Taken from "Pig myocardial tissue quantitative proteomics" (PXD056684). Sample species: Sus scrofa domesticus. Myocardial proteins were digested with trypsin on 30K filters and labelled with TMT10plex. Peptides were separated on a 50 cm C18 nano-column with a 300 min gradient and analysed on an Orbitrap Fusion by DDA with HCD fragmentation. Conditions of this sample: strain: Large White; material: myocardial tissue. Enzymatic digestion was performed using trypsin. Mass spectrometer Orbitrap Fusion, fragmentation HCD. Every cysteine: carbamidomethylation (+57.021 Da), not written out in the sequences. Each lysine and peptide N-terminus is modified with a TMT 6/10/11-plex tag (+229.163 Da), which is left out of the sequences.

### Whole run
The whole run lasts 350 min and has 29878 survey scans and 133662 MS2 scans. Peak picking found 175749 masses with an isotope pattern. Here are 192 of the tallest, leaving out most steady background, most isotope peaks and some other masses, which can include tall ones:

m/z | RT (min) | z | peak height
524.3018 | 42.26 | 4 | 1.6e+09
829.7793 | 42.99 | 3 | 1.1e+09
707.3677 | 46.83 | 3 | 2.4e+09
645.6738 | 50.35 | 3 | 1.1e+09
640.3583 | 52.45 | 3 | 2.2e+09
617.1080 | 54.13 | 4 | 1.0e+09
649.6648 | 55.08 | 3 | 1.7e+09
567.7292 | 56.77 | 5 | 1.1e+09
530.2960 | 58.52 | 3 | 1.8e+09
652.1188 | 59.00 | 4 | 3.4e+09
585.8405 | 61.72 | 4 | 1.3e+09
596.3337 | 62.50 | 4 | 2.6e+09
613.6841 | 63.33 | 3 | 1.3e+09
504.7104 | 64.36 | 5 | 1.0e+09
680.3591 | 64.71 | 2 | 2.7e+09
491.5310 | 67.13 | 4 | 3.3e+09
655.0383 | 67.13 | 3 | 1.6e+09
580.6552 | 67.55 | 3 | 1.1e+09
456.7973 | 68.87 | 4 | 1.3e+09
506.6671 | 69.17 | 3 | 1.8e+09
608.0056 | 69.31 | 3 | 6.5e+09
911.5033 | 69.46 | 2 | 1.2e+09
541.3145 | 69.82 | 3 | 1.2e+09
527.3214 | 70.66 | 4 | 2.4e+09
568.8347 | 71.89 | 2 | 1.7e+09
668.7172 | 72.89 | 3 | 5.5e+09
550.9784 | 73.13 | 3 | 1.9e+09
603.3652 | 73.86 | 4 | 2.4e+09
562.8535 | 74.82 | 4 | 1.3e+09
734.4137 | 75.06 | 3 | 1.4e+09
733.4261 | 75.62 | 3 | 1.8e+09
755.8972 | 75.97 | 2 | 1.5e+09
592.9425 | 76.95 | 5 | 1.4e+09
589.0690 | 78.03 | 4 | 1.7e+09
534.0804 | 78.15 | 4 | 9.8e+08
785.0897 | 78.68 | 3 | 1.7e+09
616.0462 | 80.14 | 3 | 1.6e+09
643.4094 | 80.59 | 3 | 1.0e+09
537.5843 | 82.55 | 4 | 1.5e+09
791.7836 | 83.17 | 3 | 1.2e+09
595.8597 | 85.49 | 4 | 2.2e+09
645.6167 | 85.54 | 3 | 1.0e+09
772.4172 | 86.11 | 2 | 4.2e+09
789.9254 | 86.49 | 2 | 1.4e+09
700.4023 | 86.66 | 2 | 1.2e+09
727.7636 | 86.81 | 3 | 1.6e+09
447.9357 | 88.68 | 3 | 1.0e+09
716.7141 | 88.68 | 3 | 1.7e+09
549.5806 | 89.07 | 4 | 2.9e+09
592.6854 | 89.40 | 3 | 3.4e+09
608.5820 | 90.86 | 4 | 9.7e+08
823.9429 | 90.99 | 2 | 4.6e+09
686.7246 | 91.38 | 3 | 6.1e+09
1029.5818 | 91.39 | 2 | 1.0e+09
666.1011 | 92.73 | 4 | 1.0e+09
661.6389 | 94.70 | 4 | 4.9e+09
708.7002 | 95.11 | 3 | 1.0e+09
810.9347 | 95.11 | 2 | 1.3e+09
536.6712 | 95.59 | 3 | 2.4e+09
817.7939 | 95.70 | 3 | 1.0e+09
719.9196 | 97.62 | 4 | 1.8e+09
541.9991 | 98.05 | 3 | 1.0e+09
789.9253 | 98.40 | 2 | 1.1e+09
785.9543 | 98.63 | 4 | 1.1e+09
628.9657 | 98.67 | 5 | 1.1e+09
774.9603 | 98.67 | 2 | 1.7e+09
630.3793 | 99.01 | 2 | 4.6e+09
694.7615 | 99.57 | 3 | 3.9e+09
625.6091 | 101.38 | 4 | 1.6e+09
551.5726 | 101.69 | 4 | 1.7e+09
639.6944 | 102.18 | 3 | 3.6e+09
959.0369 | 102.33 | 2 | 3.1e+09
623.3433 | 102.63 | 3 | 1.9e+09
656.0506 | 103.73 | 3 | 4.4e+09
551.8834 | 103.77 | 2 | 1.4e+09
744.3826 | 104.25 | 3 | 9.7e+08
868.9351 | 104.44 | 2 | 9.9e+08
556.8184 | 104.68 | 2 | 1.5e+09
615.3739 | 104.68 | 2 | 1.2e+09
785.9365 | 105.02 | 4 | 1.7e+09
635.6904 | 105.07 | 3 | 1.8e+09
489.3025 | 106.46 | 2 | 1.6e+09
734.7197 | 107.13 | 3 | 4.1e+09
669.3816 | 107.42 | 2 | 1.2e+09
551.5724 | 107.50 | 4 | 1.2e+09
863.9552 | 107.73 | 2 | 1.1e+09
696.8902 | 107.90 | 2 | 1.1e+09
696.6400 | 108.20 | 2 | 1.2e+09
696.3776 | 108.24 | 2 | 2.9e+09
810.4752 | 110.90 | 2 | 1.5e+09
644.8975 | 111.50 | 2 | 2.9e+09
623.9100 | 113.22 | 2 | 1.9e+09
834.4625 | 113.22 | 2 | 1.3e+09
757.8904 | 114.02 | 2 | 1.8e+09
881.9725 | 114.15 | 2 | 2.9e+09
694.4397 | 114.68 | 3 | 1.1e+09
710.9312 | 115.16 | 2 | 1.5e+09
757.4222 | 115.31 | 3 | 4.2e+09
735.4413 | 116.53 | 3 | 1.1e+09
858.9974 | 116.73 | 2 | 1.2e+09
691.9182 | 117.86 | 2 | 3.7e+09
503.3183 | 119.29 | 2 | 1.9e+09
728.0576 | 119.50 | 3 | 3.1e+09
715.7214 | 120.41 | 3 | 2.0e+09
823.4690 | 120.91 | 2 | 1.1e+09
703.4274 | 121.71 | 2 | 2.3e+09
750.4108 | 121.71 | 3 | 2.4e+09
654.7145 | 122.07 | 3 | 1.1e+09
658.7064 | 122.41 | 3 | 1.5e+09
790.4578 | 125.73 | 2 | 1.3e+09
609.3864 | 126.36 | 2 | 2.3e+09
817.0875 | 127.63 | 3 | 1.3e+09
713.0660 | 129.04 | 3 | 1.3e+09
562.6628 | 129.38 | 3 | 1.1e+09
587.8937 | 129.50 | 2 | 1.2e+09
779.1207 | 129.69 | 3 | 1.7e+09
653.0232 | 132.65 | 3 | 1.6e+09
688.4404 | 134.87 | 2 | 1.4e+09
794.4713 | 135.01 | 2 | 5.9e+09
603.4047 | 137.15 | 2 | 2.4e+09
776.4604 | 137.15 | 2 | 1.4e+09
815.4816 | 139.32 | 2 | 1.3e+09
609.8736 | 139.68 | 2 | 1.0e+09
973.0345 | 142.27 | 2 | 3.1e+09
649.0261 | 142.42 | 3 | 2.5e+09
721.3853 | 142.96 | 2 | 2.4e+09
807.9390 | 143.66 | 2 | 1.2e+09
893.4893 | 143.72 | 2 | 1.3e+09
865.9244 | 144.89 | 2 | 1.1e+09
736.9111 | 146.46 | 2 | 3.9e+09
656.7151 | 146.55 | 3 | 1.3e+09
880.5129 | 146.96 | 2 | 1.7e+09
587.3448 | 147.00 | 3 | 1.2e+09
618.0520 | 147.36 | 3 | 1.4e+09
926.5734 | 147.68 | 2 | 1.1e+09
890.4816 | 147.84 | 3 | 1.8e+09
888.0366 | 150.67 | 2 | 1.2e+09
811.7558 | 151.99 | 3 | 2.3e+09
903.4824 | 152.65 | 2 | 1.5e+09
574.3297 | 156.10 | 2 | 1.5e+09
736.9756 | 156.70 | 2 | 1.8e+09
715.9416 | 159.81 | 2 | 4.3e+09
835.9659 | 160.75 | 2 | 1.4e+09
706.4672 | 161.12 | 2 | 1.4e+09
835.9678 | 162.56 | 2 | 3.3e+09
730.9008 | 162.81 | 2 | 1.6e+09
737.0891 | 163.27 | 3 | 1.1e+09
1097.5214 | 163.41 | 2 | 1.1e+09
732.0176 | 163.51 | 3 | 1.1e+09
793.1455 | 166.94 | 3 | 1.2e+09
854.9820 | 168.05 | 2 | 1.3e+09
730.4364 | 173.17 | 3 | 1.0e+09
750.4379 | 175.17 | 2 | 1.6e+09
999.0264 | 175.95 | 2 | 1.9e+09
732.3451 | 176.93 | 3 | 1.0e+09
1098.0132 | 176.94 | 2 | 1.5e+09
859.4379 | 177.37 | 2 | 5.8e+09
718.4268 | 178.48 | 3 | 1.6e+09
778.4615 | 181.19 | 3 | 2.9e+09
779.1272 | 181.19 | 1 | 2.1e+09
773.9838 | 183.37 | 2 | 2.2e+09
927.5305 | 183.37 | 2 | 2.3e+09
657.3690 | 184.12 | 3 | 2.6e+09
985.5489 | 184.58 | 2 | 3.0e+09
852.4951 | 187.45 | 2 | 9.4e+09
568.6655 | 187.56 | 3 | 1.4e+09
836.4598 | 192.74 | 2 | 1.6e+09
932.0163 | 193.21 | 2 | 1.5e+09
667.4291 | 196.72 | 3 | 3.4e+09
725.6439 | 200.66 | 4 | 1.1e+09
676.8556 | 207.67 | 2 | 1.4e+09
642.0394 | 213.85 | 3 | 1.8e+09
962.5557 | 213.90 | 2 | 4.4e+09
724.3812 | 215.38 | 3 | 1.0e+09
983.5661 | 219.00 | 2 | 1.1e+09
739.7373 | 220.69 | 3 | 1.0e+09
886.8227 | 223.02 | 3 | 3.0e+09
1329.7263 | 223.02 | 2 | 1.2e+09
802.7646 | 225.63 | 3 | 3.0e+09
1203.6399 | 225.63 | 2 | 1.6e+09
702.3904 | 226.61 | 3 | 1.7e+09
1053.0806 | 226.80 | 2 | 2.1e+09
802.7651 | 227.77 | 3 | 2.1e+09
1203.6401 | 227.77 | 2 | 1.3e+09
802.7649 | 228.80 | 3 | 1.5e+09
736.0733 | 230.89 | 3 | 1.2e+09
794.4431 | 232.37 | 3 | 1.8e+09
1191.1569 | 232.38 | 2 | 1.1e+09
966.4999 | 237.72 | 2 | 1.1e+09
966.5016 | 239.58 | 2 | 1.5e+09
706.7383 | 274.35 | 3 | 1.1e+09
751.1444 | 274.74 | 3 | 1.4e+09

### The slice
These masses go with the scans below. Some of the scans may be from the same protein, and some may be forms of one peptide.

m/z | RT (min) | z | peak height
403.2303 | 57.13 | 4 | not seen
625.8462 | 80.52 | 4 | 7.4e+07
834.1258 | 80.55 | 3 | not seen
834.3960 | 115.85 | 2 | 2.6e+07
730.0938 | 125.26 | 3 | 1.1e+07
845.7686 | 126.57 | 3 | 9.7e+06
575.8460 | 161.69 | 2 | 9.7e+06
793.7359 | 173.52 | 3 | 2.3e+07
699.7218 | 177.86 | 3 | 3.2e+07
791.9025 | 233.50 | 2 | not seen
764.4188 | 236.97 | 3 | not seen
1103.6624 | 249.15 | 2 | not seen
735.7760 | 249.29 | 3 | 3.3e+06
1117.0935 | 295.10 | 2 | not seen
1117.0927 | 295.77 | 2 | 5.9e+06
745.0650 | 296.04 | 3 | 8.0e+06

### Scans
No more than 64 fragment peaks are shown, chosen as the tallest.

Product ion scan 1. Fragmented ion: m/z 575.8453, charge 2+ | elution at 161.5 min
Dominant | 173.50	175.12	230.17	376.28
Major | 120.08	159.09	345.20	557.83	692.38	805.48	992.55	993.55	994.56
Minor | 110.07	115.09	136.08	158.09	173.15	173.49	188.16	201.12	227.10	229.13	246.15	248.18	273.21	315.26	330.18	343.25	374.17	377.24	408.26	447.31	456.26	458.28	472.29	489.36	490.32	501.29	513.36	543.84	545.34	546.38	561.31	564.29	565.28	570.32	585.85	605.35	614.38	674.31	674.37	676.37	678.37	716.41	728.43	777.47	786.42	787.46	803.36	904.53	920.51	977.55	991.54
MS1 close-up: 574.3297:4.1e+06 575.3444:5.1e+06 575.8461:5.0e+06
Possible identities:
1. DLFSLVAR at M+1 (99%)
Labelled peaks:
| m/z | ion |
|---|---|
| 120.08 | imm(F) |
| 158.09 | y_1-NH3 |
| 175.12 | y_1 |
| 229.13 | y_2-NH3 |
| 230.17 | whole tag |
| 246.15 | y_2 |
| 345.20 | b_1 |
| 458.28 | b_2 |
| 545.34 | y_5 |
| 605.35 | b_3 |
| 674.37 | b_4-H2O |
| 692.38 | b_4 |
| 787.46 | b_5-H2O |
| 904.53 | b_6 |

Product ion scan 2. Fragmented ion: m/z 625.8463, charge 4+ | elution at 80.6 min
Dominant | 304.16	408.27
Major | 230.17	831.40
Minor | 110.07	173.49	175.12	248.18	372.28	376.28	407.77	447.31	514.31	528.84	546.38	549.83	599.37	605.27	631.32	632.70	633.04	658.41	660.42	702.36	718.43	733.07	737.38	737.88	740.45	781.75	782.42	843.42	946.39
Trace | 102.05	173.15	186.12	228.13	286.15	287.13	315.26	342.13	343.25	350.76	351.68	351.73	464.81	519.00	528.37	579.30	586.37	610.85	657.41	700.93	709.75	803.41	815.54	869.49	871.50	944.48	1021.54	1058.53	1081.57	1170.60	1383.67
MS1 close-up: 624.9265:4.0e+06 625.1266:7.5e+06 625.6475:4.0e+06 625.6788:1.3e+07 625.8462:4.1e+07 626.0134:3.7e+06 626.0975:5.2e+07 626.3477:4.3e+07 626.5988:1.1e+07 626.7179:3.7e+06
Possible identities:
1. IKDPDAVKPEDWDER (99%)
Labelled peaks:
| m/z | ion |
|---|---|
| 102.05 | imm(E) |
| 175.12 | y_1 |
| 230.17 | whole tag |
| 286.15 | y_2-H2O |
| 287.13 | y_2-NH3 |
| 304.16 | y_2 |
| 315.26 | a_1 |
| 342.13 | internal-PED |
| 343.25 | b_1 |
| 350.76 | b_2^2+ |
| 408.27 | b_3^2+ |
| 514.31 | b_5^2+ |
| 519.00 | b_8^3+ |
| 528.37 | internal-AVK |
| 549.83 | b_6^2+ |
| 599.37 | b_7^2+ |
| 605.27 | y_4 |
| 632.70 | b_11^3+ |
| 633.04 | b_11^3+ isotope |
| 733.07 | b_13^3+ |
| 737.38 | y_10^2+ |
| 737.88 | y_10^2+ isotope |
| 740.45 | internal-PDAVK |
| 815.54 | b_3 |
| 843.42 | y_12^2+ |
| 946.39 | y_7 |
Probably mixed in: EASNAEINVGDVAK [z=3] - y_1 376.28, y_2 447.31, y_3 546.38, b_4 631.32, b_5 702.36, y_5 718.43, b_6 831.40, b_8 1058.53

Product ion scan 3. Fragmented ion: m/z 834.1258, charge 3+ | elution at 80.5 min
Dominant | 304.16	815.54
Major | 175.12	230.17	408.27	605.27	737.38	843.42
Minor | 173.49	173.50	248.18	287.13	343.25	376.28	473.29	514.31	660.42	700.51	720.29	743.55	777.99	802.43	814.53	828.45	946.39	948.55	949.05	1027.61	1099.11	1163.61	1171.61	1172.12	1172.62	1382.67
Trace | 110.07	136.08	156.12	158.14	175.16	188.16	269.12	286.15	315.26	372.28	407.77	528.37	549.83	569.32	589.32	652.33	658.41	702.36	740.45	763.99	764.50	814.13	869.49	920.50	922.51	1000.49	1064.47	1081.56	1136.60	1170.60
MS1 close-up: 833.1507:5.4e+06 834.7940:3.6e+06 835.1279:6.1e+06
The same neutral mass as scan 2, at another charge and at about the same time. The peaks in common include scan 2's b_5^2+, b_6^2+, y_1, y_2, y_4, y_7, y_10^2+ and y_12^2+.
Possible identities:
1. IKDPDAVKPEDWDER (99%)
Labelled peaks:
| m/z | ion |
|---|---|
| 175.12 | y_1 |
| 230.17 | whole tag |
| 286.15 | y_2-H2O |
| 287.13 | y_2-NH3 |
| 304.16 | y_2 |
| 315.26 | a_1 |
| 343.25 | b_1 |
| 408.27 | b_3^2+ |
| 473.29 | internal-KD |
| 514.31 | b_5^2+ |
| 528.37 | internal-AVK |
| 549.83 | b_6^2+ |
| 605.27 | y_4 |
| 652.33 | y_8^2+ |
| 700.51 | b_2 |
| 720.29 | y_5 |
| 737.38 | y_10^2+ |
| 740.45 | internal-PDAVK |
| 777.99 | b_8^2+ |
| 815.54 | b_3 |
| 828.45 | precursor-NH3^3+ |
| 843.42 | y_12^2+ |
| 946.39 | y_7 |
| 948.55 | b_11^2+ |
| 949.05 | b_11^2+ isotope |
| 1027.61 | b_5 |
| 1099.11 | b_13^2+ |

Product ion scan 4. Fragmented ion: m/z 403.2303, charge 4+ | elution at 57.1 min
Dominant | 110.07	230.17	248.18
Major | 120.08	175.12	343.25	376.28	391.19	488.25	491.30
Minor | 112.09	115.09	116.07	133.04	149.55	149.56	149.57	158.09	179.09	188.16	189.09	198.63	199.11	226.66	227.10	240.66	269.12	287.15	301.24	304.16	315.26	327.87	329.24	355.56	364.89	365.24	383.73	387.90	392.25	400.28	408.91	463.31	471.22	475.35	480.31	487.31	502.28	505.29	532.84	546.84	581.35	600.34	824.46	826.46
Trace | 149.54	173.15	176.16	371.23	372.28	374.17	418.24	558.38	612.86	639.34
Possible identities:
1. IHFRPELPSER (99%)
Labelled peaks:
| m/z | ion |
|---|---|
| 110.07 | imm(H) |
| 112.09 | imm(R-NH3) |
| 120.08 | imm(F) |
| 158.09 | y_1-NH3 |
| 175.12 | y_1 |
| 230.17 | whole tag |
| 240.66 | b_2^2+ |
| 304.16 | y_2 |
| 315.26 | a_1 |
| 343.25 | b_1 |
| 374.17 | y_3-NH3 |
| 383.73 | b_4-NH3^2+ |
| 391.19 | y_3 |
| 392.25 | b_4^2+ |
| 471.22 | y_4-NH3 |
| 480.31 | b_2 |
| 488.25 | y_4 |
| 505.29 | b_6^2+ |

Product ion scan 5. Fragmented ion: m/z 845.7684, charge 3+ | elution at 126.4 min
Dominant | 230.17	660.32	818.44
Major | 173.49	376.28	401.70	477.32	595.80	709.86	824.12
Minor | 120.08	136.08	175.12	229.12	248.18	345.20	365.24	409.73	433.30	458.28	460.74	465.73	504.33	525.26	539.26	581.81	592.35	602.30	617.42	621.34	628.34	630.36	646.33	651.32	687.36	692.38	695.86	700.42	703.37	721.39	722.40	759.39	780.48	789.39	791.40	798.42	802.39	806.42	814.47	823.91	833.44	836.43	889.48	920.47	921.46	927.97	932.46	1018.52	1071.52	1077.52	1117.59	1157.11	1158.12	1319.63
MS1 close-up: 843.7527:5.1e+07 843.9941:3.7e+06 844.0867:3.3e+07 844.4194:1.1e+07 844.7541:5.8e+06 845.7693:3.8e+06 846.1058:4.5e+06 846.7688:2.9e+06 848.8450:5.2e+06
Possible identities:
1. REGDDQFLEVVEAPEDTK (99%)
Labelled peaks:
| m/z | ion |
|---|---|
| 120.08 | imm(F) |
| 229.12 | internal-EV |
| 230.17 | whole tag |
| 376.28 | y_1 |
| 401.70 | b_5^2+ |
| 409.73 | y_5^2+ |
| 465.73 | b_6^2+ |
| 477.32 | y_2 |
| 539.26 | b_7^2+ |
| 592.35 | y_3 |
| 595.80 | b_8^2+ |
| 651.32 | b_9-H2O^2+ |
| 660.32 | b_9^2+ |
| 687.36 | b_4 |
| 709.86 | b_10^2+ |
| 721.39 | y_4 |
| 759.39 | b_11^2+ |
| 802.39 | b_5 |
| 818.44 | y_5 |
| 823.91 | b_12^2+ |
| 889.48 | y_6 |
| 1018.52 | y_7 |
| 1071.52 | b_17-H2O^2+ |
| 1077.52 | b_7 |
| 1117.59 | y_8 |
| 1319.63 | b_9 |

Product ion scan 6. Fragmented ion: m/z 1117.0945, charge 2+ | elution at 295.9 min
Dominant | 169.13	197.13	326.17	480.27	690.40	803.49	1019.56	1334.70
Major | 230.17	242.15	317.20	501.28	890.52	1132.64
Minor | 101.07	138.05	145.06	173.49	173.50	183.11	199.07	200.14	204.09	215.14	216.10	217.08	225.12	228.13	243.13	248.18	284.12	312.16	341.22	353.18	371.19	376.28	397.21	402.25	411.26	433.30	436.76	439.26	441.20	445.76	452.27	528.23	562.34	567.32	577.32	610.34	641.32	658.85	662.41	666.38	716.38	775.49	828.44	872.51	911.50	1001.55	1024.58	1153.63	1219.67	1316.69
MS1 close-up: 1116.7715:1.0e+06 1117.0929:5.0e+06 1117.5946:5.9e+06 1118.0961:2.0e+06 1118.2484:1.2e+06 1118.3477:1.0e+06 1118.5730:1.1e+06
Possible identities:
1. SYPLLSELSDPVELQVAGS (99%)
Labelled peaks:
| m/z | ion |
|---|---|
| 101.07 | imm(Q) |
| 145.06 | y_2-H2O |
| 216.10 | y_3-H2O |
| 228.13 | internal-VAG |
| 230.17 | whole tag |
| 312.16 | internal-DPV |
| 317.20 | b_1 |
| 326.17 | internal-PVE |
| 341.22 | internal-LQV |
| 353.18 | internal-ELQ-H2O |
| 371.19 | internal-ELQ |
| 411.26 | internal-PLLS |
| 439.26 | internal-PVEL |
| 441.20 | internal-DPVE |
| 452.27 | a_2 |
| 480.27 | b_2 |
| 567.32 | internal-PVELQ |
| 577.32 | b_3 |
| 662.41 | a_4 |
| 666.38 | internal-PVELQV |
| 690.40 | b_4 |
| 775.49 | a_5 |
| 803.49 | b_5 |
| 872.51 | b_6-H2O |
| 890.52 | b_6 |
| 1001.55 | b_7-H2O |
| 1019.56 | b_7 |
| 1132.64 | b_8 |
| 1219.67 | b_9 |
| 1316.69 | b_10-H2O |
| 1334.70 | b_10 |

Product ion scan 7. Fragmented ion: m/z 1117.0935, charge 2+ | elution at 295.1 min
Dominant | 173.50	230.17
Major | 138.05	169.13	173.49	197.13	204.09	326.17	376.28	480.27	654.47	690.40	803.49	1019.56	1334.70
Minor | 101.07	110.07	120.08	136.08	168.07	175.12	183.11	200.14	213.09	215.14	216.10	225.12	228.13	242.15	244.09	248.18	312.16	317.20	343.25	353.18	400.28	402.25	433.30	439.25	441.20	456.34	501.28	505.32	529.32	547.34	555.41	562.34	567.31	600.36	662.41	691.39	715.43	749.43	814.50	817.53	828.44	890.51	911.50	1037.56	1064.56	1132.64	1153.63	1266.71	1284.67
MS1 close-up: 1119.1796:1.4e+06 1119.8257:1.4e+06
The same precursor as scan 6. The peaks in common include that scan's b_1, b_2, b_4, b_5, b_6, b_7, b_8 and b_10.
Possible identities:
1. SYPLLSELSDPVELQVAGS (90%)
Labelled peaks:
| m/z | ion |
|---|---|
| 101.07 | imm(Q) |
| 136.08 | imm(Y) |
| 216.10 | y_3-H2O |
| 230.17 | whole tag |
| 317.20 | b_1 |
| 480.27 | b_2 |
| 662.41 | a_4 |
| 690.40 | b_4 |
| 803.49 | b_5 |
| 890.51 | b_6 |
| 1019.56 | b_7 |
| 1132.64 | b_8 |
| 1334.70 | b_10 |

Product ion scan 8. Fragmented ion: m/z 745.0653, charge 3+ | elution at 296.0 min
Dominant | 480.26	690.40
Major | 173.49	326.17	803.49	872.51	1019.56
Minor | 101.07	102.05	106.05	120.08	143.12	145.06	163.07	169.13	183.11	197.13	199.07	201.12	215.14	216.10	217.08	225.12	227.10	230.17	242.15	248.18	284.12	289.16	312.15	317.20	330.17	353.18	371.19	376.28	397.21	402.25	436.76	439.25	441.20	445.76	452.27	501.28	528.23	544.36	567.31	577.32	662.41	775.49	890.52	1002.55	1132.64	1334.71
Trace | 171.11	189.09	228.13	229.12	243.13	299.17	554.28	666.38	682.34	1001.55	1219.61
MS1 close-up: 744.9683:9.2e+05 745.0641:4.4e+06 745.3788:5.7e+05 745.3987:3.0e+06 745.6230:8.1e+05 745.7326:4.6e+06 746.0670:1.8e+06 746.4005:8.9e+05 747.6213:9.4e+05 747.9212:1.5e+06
Same neutral mass as scan 6, at another charge and at about the same time. Recurring here: scan 6's b_2, b_3, b_4, b_5, b_6, b_7, b_8 and b_10.
Possible identities:
1. SYPLLSELSDPVELQVAGS (99%)
Labelled peaks:
| m/z | ion |
|---|---|
| 101.07 | imm(Q) |
| 102.05 | imm(E) |
| 106.05 | y_1 |
| 143.12 | internal-VA-CO |
| 145.06 | y_2-H2O |
| 163.07 | y_2 |
| 169.13 | internal-PV-CO |
| 171.11 | internal-VA |
| 183.11 | internal-LS-H2O |
| 189.09 | internal-SE-CO |
| 197.13 | internal-PV |
| 199.07 | internal-SE-H2O |
| 201.12 | internal-LS |
| 215.14 | internal-EL-CO |
| 216.10 | y_3-H2O |
| 217.08 | internal-SE |
| 225.12 | internal-EL-H2O |
| 228.13 | internal-QV |
| 229.12 | internal-VE |
| 230.17 | whole tag |
| 242.15 | internal-LQ |
| 243.13 | internal-EL |
| 299.17 | internal-QVA |
| 312.15 | internal-DPV |
| 317.20 | b_1 |
| 326.17 | internal-PVE |
| 330.17 | internal-LSE |
| 353.18 | internal-ELQ-H2O |
| 371.19 | internal-ELQ |
| 439.25 | internal-PVEL |
| 441.20 | internal-DPVE |
| 452.27 | a_2 |
| 480.26 | b_2 |
| 567.31 | internal-PVELQ |
| 577.32 | b_3 |
| 662.41 | a_4 |
| 666.38 | internal-PVELQV |
| 690.40 | b_4 |
| 775.49 | a_5 |
| 803.49 | b_5 |
| 872.51 | b_6-H2O |
| 890.52 | b_6 |
| 1001.55 | b_7-H2O |
| 1002.55 | b_7-H2O isotope |
| 1019.56 | b_7 |
| 1132.64 | b_8 |
| 1334.71 | b_10 |

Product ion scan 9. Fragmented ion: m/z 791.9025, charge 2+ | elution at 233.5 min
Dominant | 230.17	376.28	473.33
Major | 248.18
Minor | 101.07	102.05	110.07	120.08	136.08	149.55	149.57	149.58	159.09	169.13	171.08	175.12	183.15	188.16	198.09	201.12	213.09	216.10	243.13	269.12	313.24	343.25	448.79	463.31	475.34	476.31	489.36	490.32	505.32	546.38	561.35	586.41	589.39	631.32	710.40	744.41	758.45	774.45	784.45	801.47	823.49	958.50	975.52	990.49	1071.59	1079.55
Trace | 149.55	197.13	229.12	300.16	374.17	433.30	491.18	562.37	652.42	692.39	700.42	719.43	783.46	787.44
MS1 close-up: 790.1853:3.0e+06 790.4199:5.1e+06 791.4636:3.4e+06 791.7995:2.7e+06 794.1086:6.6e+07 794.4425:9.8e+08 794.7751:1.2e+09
Possible identities: unidentified

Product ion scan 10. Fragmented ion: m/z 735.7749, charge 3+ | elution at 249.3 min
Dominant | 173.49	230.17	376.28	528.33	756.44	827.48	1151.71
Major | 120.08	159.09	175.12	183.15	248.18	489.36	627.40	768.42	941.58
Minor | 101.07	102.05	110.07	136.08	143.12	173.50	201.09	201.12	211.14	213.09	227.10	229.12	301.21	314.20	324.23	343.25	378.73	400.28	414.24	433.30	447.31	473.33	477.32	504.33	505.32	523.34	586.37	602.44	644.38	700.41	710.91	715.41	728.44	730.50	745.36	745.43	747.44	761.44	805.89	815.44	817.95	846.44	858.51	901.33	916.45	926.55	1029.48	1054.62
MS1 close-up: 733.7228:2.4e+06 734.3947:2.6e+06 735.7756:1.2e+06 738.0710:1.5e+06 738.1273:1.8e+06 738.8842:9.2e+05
Possible identities:
1. AVQVEAVQPLLLENLALR (99%)
Labelled peaks:
| m/z | ion |
|---|---|
| 101.07 | imm(Q) |
| 102.05 | imm(E) |
| 175.12 | y_1 |
| 230.17 | whole tag |
| 301.21 | b_1 |
| 324.23 | internal-PLL |
| 400.28 | b_2 |
| 528.33 | b_3 |
| 586.37 | y_5 |
| 627.40 | b_4 |
| 715.41 | y_6 |
| 756.44 | b_5 |
| 827.48 | b_6 |
| 926.55 | b_7 |
| 941.58 | y_8 |
| 1151.71 | y_10 |

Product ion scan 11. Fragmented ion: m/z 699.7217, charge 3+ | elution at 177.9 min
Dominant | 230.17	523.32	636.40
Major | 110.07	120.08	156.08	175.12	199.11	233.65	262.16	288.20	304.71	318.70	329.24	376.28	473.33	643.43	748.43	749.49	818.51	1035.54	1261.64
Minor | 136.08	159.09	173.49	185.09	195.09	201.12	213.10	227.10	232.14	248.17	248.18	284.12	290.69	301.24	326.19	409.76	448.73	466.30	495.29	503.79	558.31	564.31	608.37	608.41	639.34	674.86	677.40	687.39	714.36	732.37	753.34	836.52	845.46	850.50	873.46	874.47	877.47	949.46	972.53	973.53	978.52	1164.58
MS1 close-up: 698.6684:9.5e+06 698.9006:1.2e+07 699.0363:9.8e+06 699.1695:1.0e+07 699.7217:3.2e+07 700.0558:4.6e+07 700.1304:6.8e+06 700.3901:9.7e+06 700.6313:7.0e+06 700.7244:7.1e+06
Possible identities:
1. VHGLLSPEGTEALFELR (99%)
Labelled peaks:
| m/z | ion |
|---|---|
| 110.07 | imm(H) |
| 120.08 | imm(F) |
| 175.12 | y_1 |
| 185.09 | internal-SP |
| 195.09 | internal-HG |
| 199.11 | internal-PE-CO |
| 201.12 | internal-LS |
| 227.10 | internal-PE |
| 230.17 | whole tag |
| 233.65 | b_2^2+ |
| 262.16 | b_3^2+ |
| 284.12 | internal-PEG |
| 288.20 | y_2 |
| 301.24 | a_1 |
| 318.70 | b_4^2+ |
| 329.24 | b_1 |
| 409.76 | b_6-H2O^2+ |
| 466.30 | b_2 |
| 523.32 | b_3 |
| 564.31 | y_4 |
| 608.41 | a_4 |
| 636.40 | b_4 |
| 677.40 | y_5 |
| 748.43 | y_6 |
| 749.49 | b_5 |
| 818.51 | b_6-H2O |
| 836.52 | b_6 |
| 877.47 | y_7 |
| 978.52 | y_8 |
| 1035.54 | y_9 |
| 1164.58 | y_10 |
| 1261.64 | y_11 |

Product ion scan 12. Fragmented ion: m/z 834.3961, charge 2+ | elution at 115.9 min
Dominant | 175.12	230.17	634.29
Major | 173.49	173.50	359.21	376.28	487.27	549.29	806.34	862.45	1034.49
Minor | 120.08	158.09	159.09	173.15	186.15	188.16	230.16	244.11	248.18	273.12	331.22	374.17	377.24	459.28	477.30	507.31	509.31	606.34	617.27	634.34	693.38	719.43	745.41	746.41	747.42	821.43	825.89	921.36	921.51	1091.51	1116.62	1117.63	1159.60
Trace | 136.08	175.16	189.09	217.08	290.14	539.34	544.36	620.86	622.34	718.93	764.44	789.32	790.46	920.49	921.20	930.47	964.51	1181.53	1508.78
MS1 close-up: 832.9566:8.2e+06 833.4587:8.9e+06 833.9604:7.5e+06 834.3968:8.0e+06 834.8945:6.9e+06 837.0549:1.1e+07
Possible identities:
1. EQFLDGDGWTDR (99%)
Labelled peaks:
| m/z | ion |
|---|---|
| 120.08 | imm(F) |
| 158.09 | y_1-NH3 |
| 159.09 | imm(W) |
| 175.12 | y_1 |
| 189.09 | internal-TD-CO |
| 217.08 | internal-TD |
| 230.17 | whole tag |
| 244.11 | internal-GW |
| 273.12 | y_2-NH3 |
| 290.14 | y_2 |
| 331.22 | a_1 |
| 359.21 | b_1 |
| 374.17 | y_3-NH3 |
| 459.28 | a_2 |
| 487.27 | b_2 |
| 606.34 | a_3 |
| 617.27 | y_5-NH3 |
| 634.29 | y_5 |
| 634.34 | b_3 |
| 719.43 | a_4 |
| 747.42 | b_4 |
| 789.32 | y_7-NH3 |
| 806.34 | y_7 |
| 825.89 | precursor-NH3^2+ |
| 862.45 | b_5 |
| 921.36 | y_8 |
| 1034.49 | b_7 |
| 1091.51 | b_8 |
| 1181.53 | y_10 |
Probably mixed in: FGDPVVQADMK [z=2] - y_1 376.28, y_2 507.31, b_3 549.29, y_3 622.34, y_4 693.38, b_5 745.41, y_5 821.43, y_8 1116.62

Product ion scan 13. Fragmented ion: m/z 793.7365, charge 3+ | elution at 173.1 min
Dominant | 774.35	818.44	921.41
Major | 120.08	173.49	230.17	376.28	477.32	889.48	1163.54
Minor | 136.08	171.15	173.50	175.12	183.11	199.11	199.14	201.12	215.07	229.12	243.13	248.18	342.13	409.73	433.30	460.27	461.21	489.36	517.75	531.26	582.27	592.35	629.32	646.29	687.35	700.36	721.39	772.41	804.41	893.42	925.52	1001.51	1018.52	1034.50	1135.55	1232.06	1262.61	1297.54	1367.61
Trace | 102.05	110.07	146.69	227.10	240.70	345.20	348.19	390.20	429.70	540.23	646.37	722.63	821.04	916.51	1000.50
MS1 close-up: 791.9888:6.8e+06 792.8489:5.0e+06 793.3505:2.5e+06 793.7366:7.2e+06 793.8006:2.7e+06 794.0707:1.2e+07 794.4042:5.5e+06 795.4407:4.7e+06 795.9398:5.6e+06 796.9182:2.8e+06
Against scan 5, the neutral mass is about 156.10 Da lighter. Shared peaks include that scan's y_1, y_2, y_3, y_4, y_5, y_5^2+, y_6 and y_7. Shifted by that mass: that scan's b_4 to 531.26 (b_3 here), b_5 to 646.29 (b_4 here), b_7 to 921.41 (b_6 here), b_9 to 1163.54 (b_8 here).
Possible identities:
1. EGDDQFLEVVEAPEDTK (99%)
Labelled peaks:
| m/z | ion |
|---|---|
| 102.05 | imm(E) |
| 120.08 | imm(F) |
| 171.15 | internal-VV-CO |
| 199.11 | internal-PE-CO |
| 199.14 | internal-VV |
| 201.12 | internal-EV-CO |
| 227.10 | internal-PE |
| 229.12 | internal-EV |
| 230.17 | whole tag |
| 243.13 | internal-LE |
| 342.13 | internal-PED |
| 376.28 | y_1 |
| 390.20 | internal-FLE |
| 409.73 | y_5^2+ |
| 477.32 | y_2 |
| 531.26 | b_3 |
| 592.35 | y_3 |
| 646.29 | b_4 |
| 721.39 | y_4 |
| 774.35 | b_5 |
| 818.44 | y_5 |
| 889.48 | y_6 |
| 893.42 | a_6 |
| 921.41 | b_6 |
| 1018.52 | y_7 |
| 1034.50 | b_7 |
| 1135.55 | a_8 |
| 1163.54 | b_8 |
| 1262.61 | b_9 |

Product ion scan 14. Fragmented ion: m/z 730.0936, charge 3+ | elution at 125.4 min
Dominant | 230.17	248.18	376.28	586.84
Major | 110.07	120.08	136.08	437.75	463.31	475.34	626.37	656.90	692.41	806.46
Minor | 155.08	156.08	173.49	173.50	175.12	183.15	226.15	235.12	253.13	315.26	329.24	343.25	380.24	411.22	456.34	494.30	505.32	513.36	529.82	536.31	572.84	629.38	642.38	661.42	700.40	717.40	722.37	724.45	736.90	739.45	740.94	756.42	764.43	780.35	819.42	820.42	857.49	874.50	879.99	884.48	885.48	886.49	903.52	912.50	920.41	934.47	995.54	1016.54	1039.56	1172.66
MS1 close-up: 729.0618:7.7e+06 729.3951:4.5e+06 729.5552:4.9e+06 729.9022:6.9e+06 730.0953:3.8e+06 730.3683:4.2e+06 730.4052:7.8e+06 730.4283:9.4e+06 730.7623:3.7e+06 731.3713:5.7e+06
Possible identities:
1. KGDDLANINQWVK (99%)
Labelled peaks:
| m/z | ion |
|---|---|
| 230.17 | whole tag |
| 376.28 | y_1 |
| 380.24 | b_3^2+ |
| 437.75 | b_4^2+ |
| 475.34 | y_2 |
| 494.30 | b_5^2+ |
| 529.82 | b_6^2+ |
| 586.84 | b_7^2+ |
| 661.42 | y_3 |
| 700.40 | b_9^2+ |
| 764.43 | b_10^2+ |
| 874.50 | b_4 |
| 886.49 | y_5-NH3 |
| 903.52 | y_5 |
| 1172.66 | b_7 |

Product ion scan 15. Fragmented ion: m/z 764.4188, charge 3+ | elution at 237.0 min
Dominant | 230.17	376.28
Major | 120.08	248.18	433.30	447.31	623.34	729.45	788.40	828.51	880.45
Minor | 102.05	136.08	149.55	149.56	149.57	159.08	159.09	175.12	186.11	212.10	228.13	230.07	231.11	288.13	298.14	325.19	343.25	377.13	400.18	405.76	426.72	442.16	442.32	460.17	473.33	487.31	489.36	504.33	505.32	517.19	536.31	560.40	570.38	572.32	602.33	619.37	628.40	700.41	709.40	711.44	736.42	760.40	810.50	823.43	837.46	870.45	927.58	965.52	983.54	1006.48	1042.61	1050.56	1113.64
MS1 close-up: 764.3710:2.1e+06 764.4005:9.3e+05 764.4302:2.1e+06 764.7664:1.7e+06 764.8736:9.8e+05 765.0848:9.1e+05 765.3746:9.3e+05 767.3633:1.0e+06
Possible identities: unidentified
Several fragments fit a peptide of similar m/z: LVWTVVDANVQTLSCK [z=3] - y_1 376.28, b_2 442.32, y_2 536.31, y_3 623.34, b_3 628.40, b_4 729.45, y_4 736.42, b_5 828.51, b_6 927.58, y_6 965.52, b_8 1113.64

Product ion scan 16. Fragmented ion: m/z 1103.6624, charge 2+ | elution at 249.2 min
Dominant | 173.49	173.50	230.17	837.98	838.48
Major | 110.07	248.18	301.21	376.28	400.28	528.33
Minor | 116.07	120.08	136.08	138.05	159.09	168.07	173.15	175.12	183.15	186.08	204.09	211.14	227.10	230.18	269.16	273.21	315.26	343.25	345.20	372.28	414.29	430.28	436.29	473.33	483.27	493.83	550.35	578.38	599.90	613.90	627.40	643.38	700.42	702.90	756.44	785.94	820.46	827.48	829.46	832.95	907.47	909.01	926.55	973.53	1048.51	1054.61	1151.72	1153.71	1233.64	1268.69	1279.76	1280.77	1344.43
Possible identities:
1. AVQVEAVQPLLLENLALR at M+1 (99%)
Labelled peaks:
| m/z | ion |
|---|---|
| 175.12 | y_1 |
| 230.17 | whole tag |
| 273.21 | a_1 |
| 301.21 | b_1 |
| 372.28 | a_2 |
| 400.28 | b_2 |
| 528.33 | b_3 |
| 627.40 | b_4 |
| 756.44 | b_5 |
| 827.48 | b_6 |
| 926.55 | b_7 |
| 1054.61 | b_8 |
| 1151.72 | y_10 |
| 1279.76 | y_11 |
| 1280.77 | y_11 isotope |

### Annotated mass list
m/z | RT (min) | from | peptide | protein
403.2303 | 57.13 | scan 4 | IHFRPELPSER | Amine oxidase (A0A480TPN3)
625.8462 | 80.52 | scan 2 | IKDPDAVKPEDWDER | CALR
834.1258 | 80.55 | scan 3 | IKDPDAVKPEDWDER | CALR
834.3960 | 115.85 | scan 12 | EQFLDGDGWTDR | CALR
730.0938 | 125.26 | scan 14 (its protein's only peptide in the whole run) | KGDDLANINQWVK | SERPINF2 (rests on one peptide)
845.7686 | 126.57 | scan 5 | REGDDQFLEVVEAPEDTK | A1BG
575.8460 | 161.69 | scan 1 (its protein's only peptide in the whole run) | DLFSLVAR at M+1 | SERPINF2 (rests on one peptide)
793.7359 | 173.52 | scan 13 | EGDDQFLEVVEAPEDTK | A1BG
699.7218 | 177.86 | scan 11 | VHGLLSPEGTEALFELR | A1BG
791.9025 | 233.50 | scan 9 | unlabelled | -
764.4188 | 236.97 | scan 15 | unlabelled | -
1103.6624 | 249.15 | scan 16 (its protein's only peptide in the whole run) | AVQVEAVQPLLLENLALR at M+1 | RANGRF (rests on one peptide)
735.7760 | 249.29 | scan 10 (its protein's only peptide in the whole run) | AVQVEAVQPLLLENLALR | RANGRF (rests on one peptide)
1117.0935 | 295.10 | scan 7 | SYPLLSELSDPVELQVAGS | A1BG
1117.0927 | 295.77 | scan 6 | SYPLLSELSDPVELQVAGS | A1BG
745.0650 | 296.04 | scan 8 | SYPLLSELSDPVELQVAGS | A1BG

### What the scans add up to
- Scans 1 and 14: 2 peptides of Serpin family F member 2 (SERPINF2, A0A4X1U3Z8). These scans cover residues 241-248 and 346-358 of its 640 residues.
- Scans 2, 3 and 12: 2 peptides of Calreticulin (CALR, P28491). These scans cover residues 25-36 and 208-222 of its 417 residues.
- Scans 5, 6, 7, 8, 11 and 13: 4 peptides of Alpha-1-B glycoprotein (A1BG, A0A8D0P4F3). These scans cover residues 155-172, 365-381 and 493-511 of its 511 residues.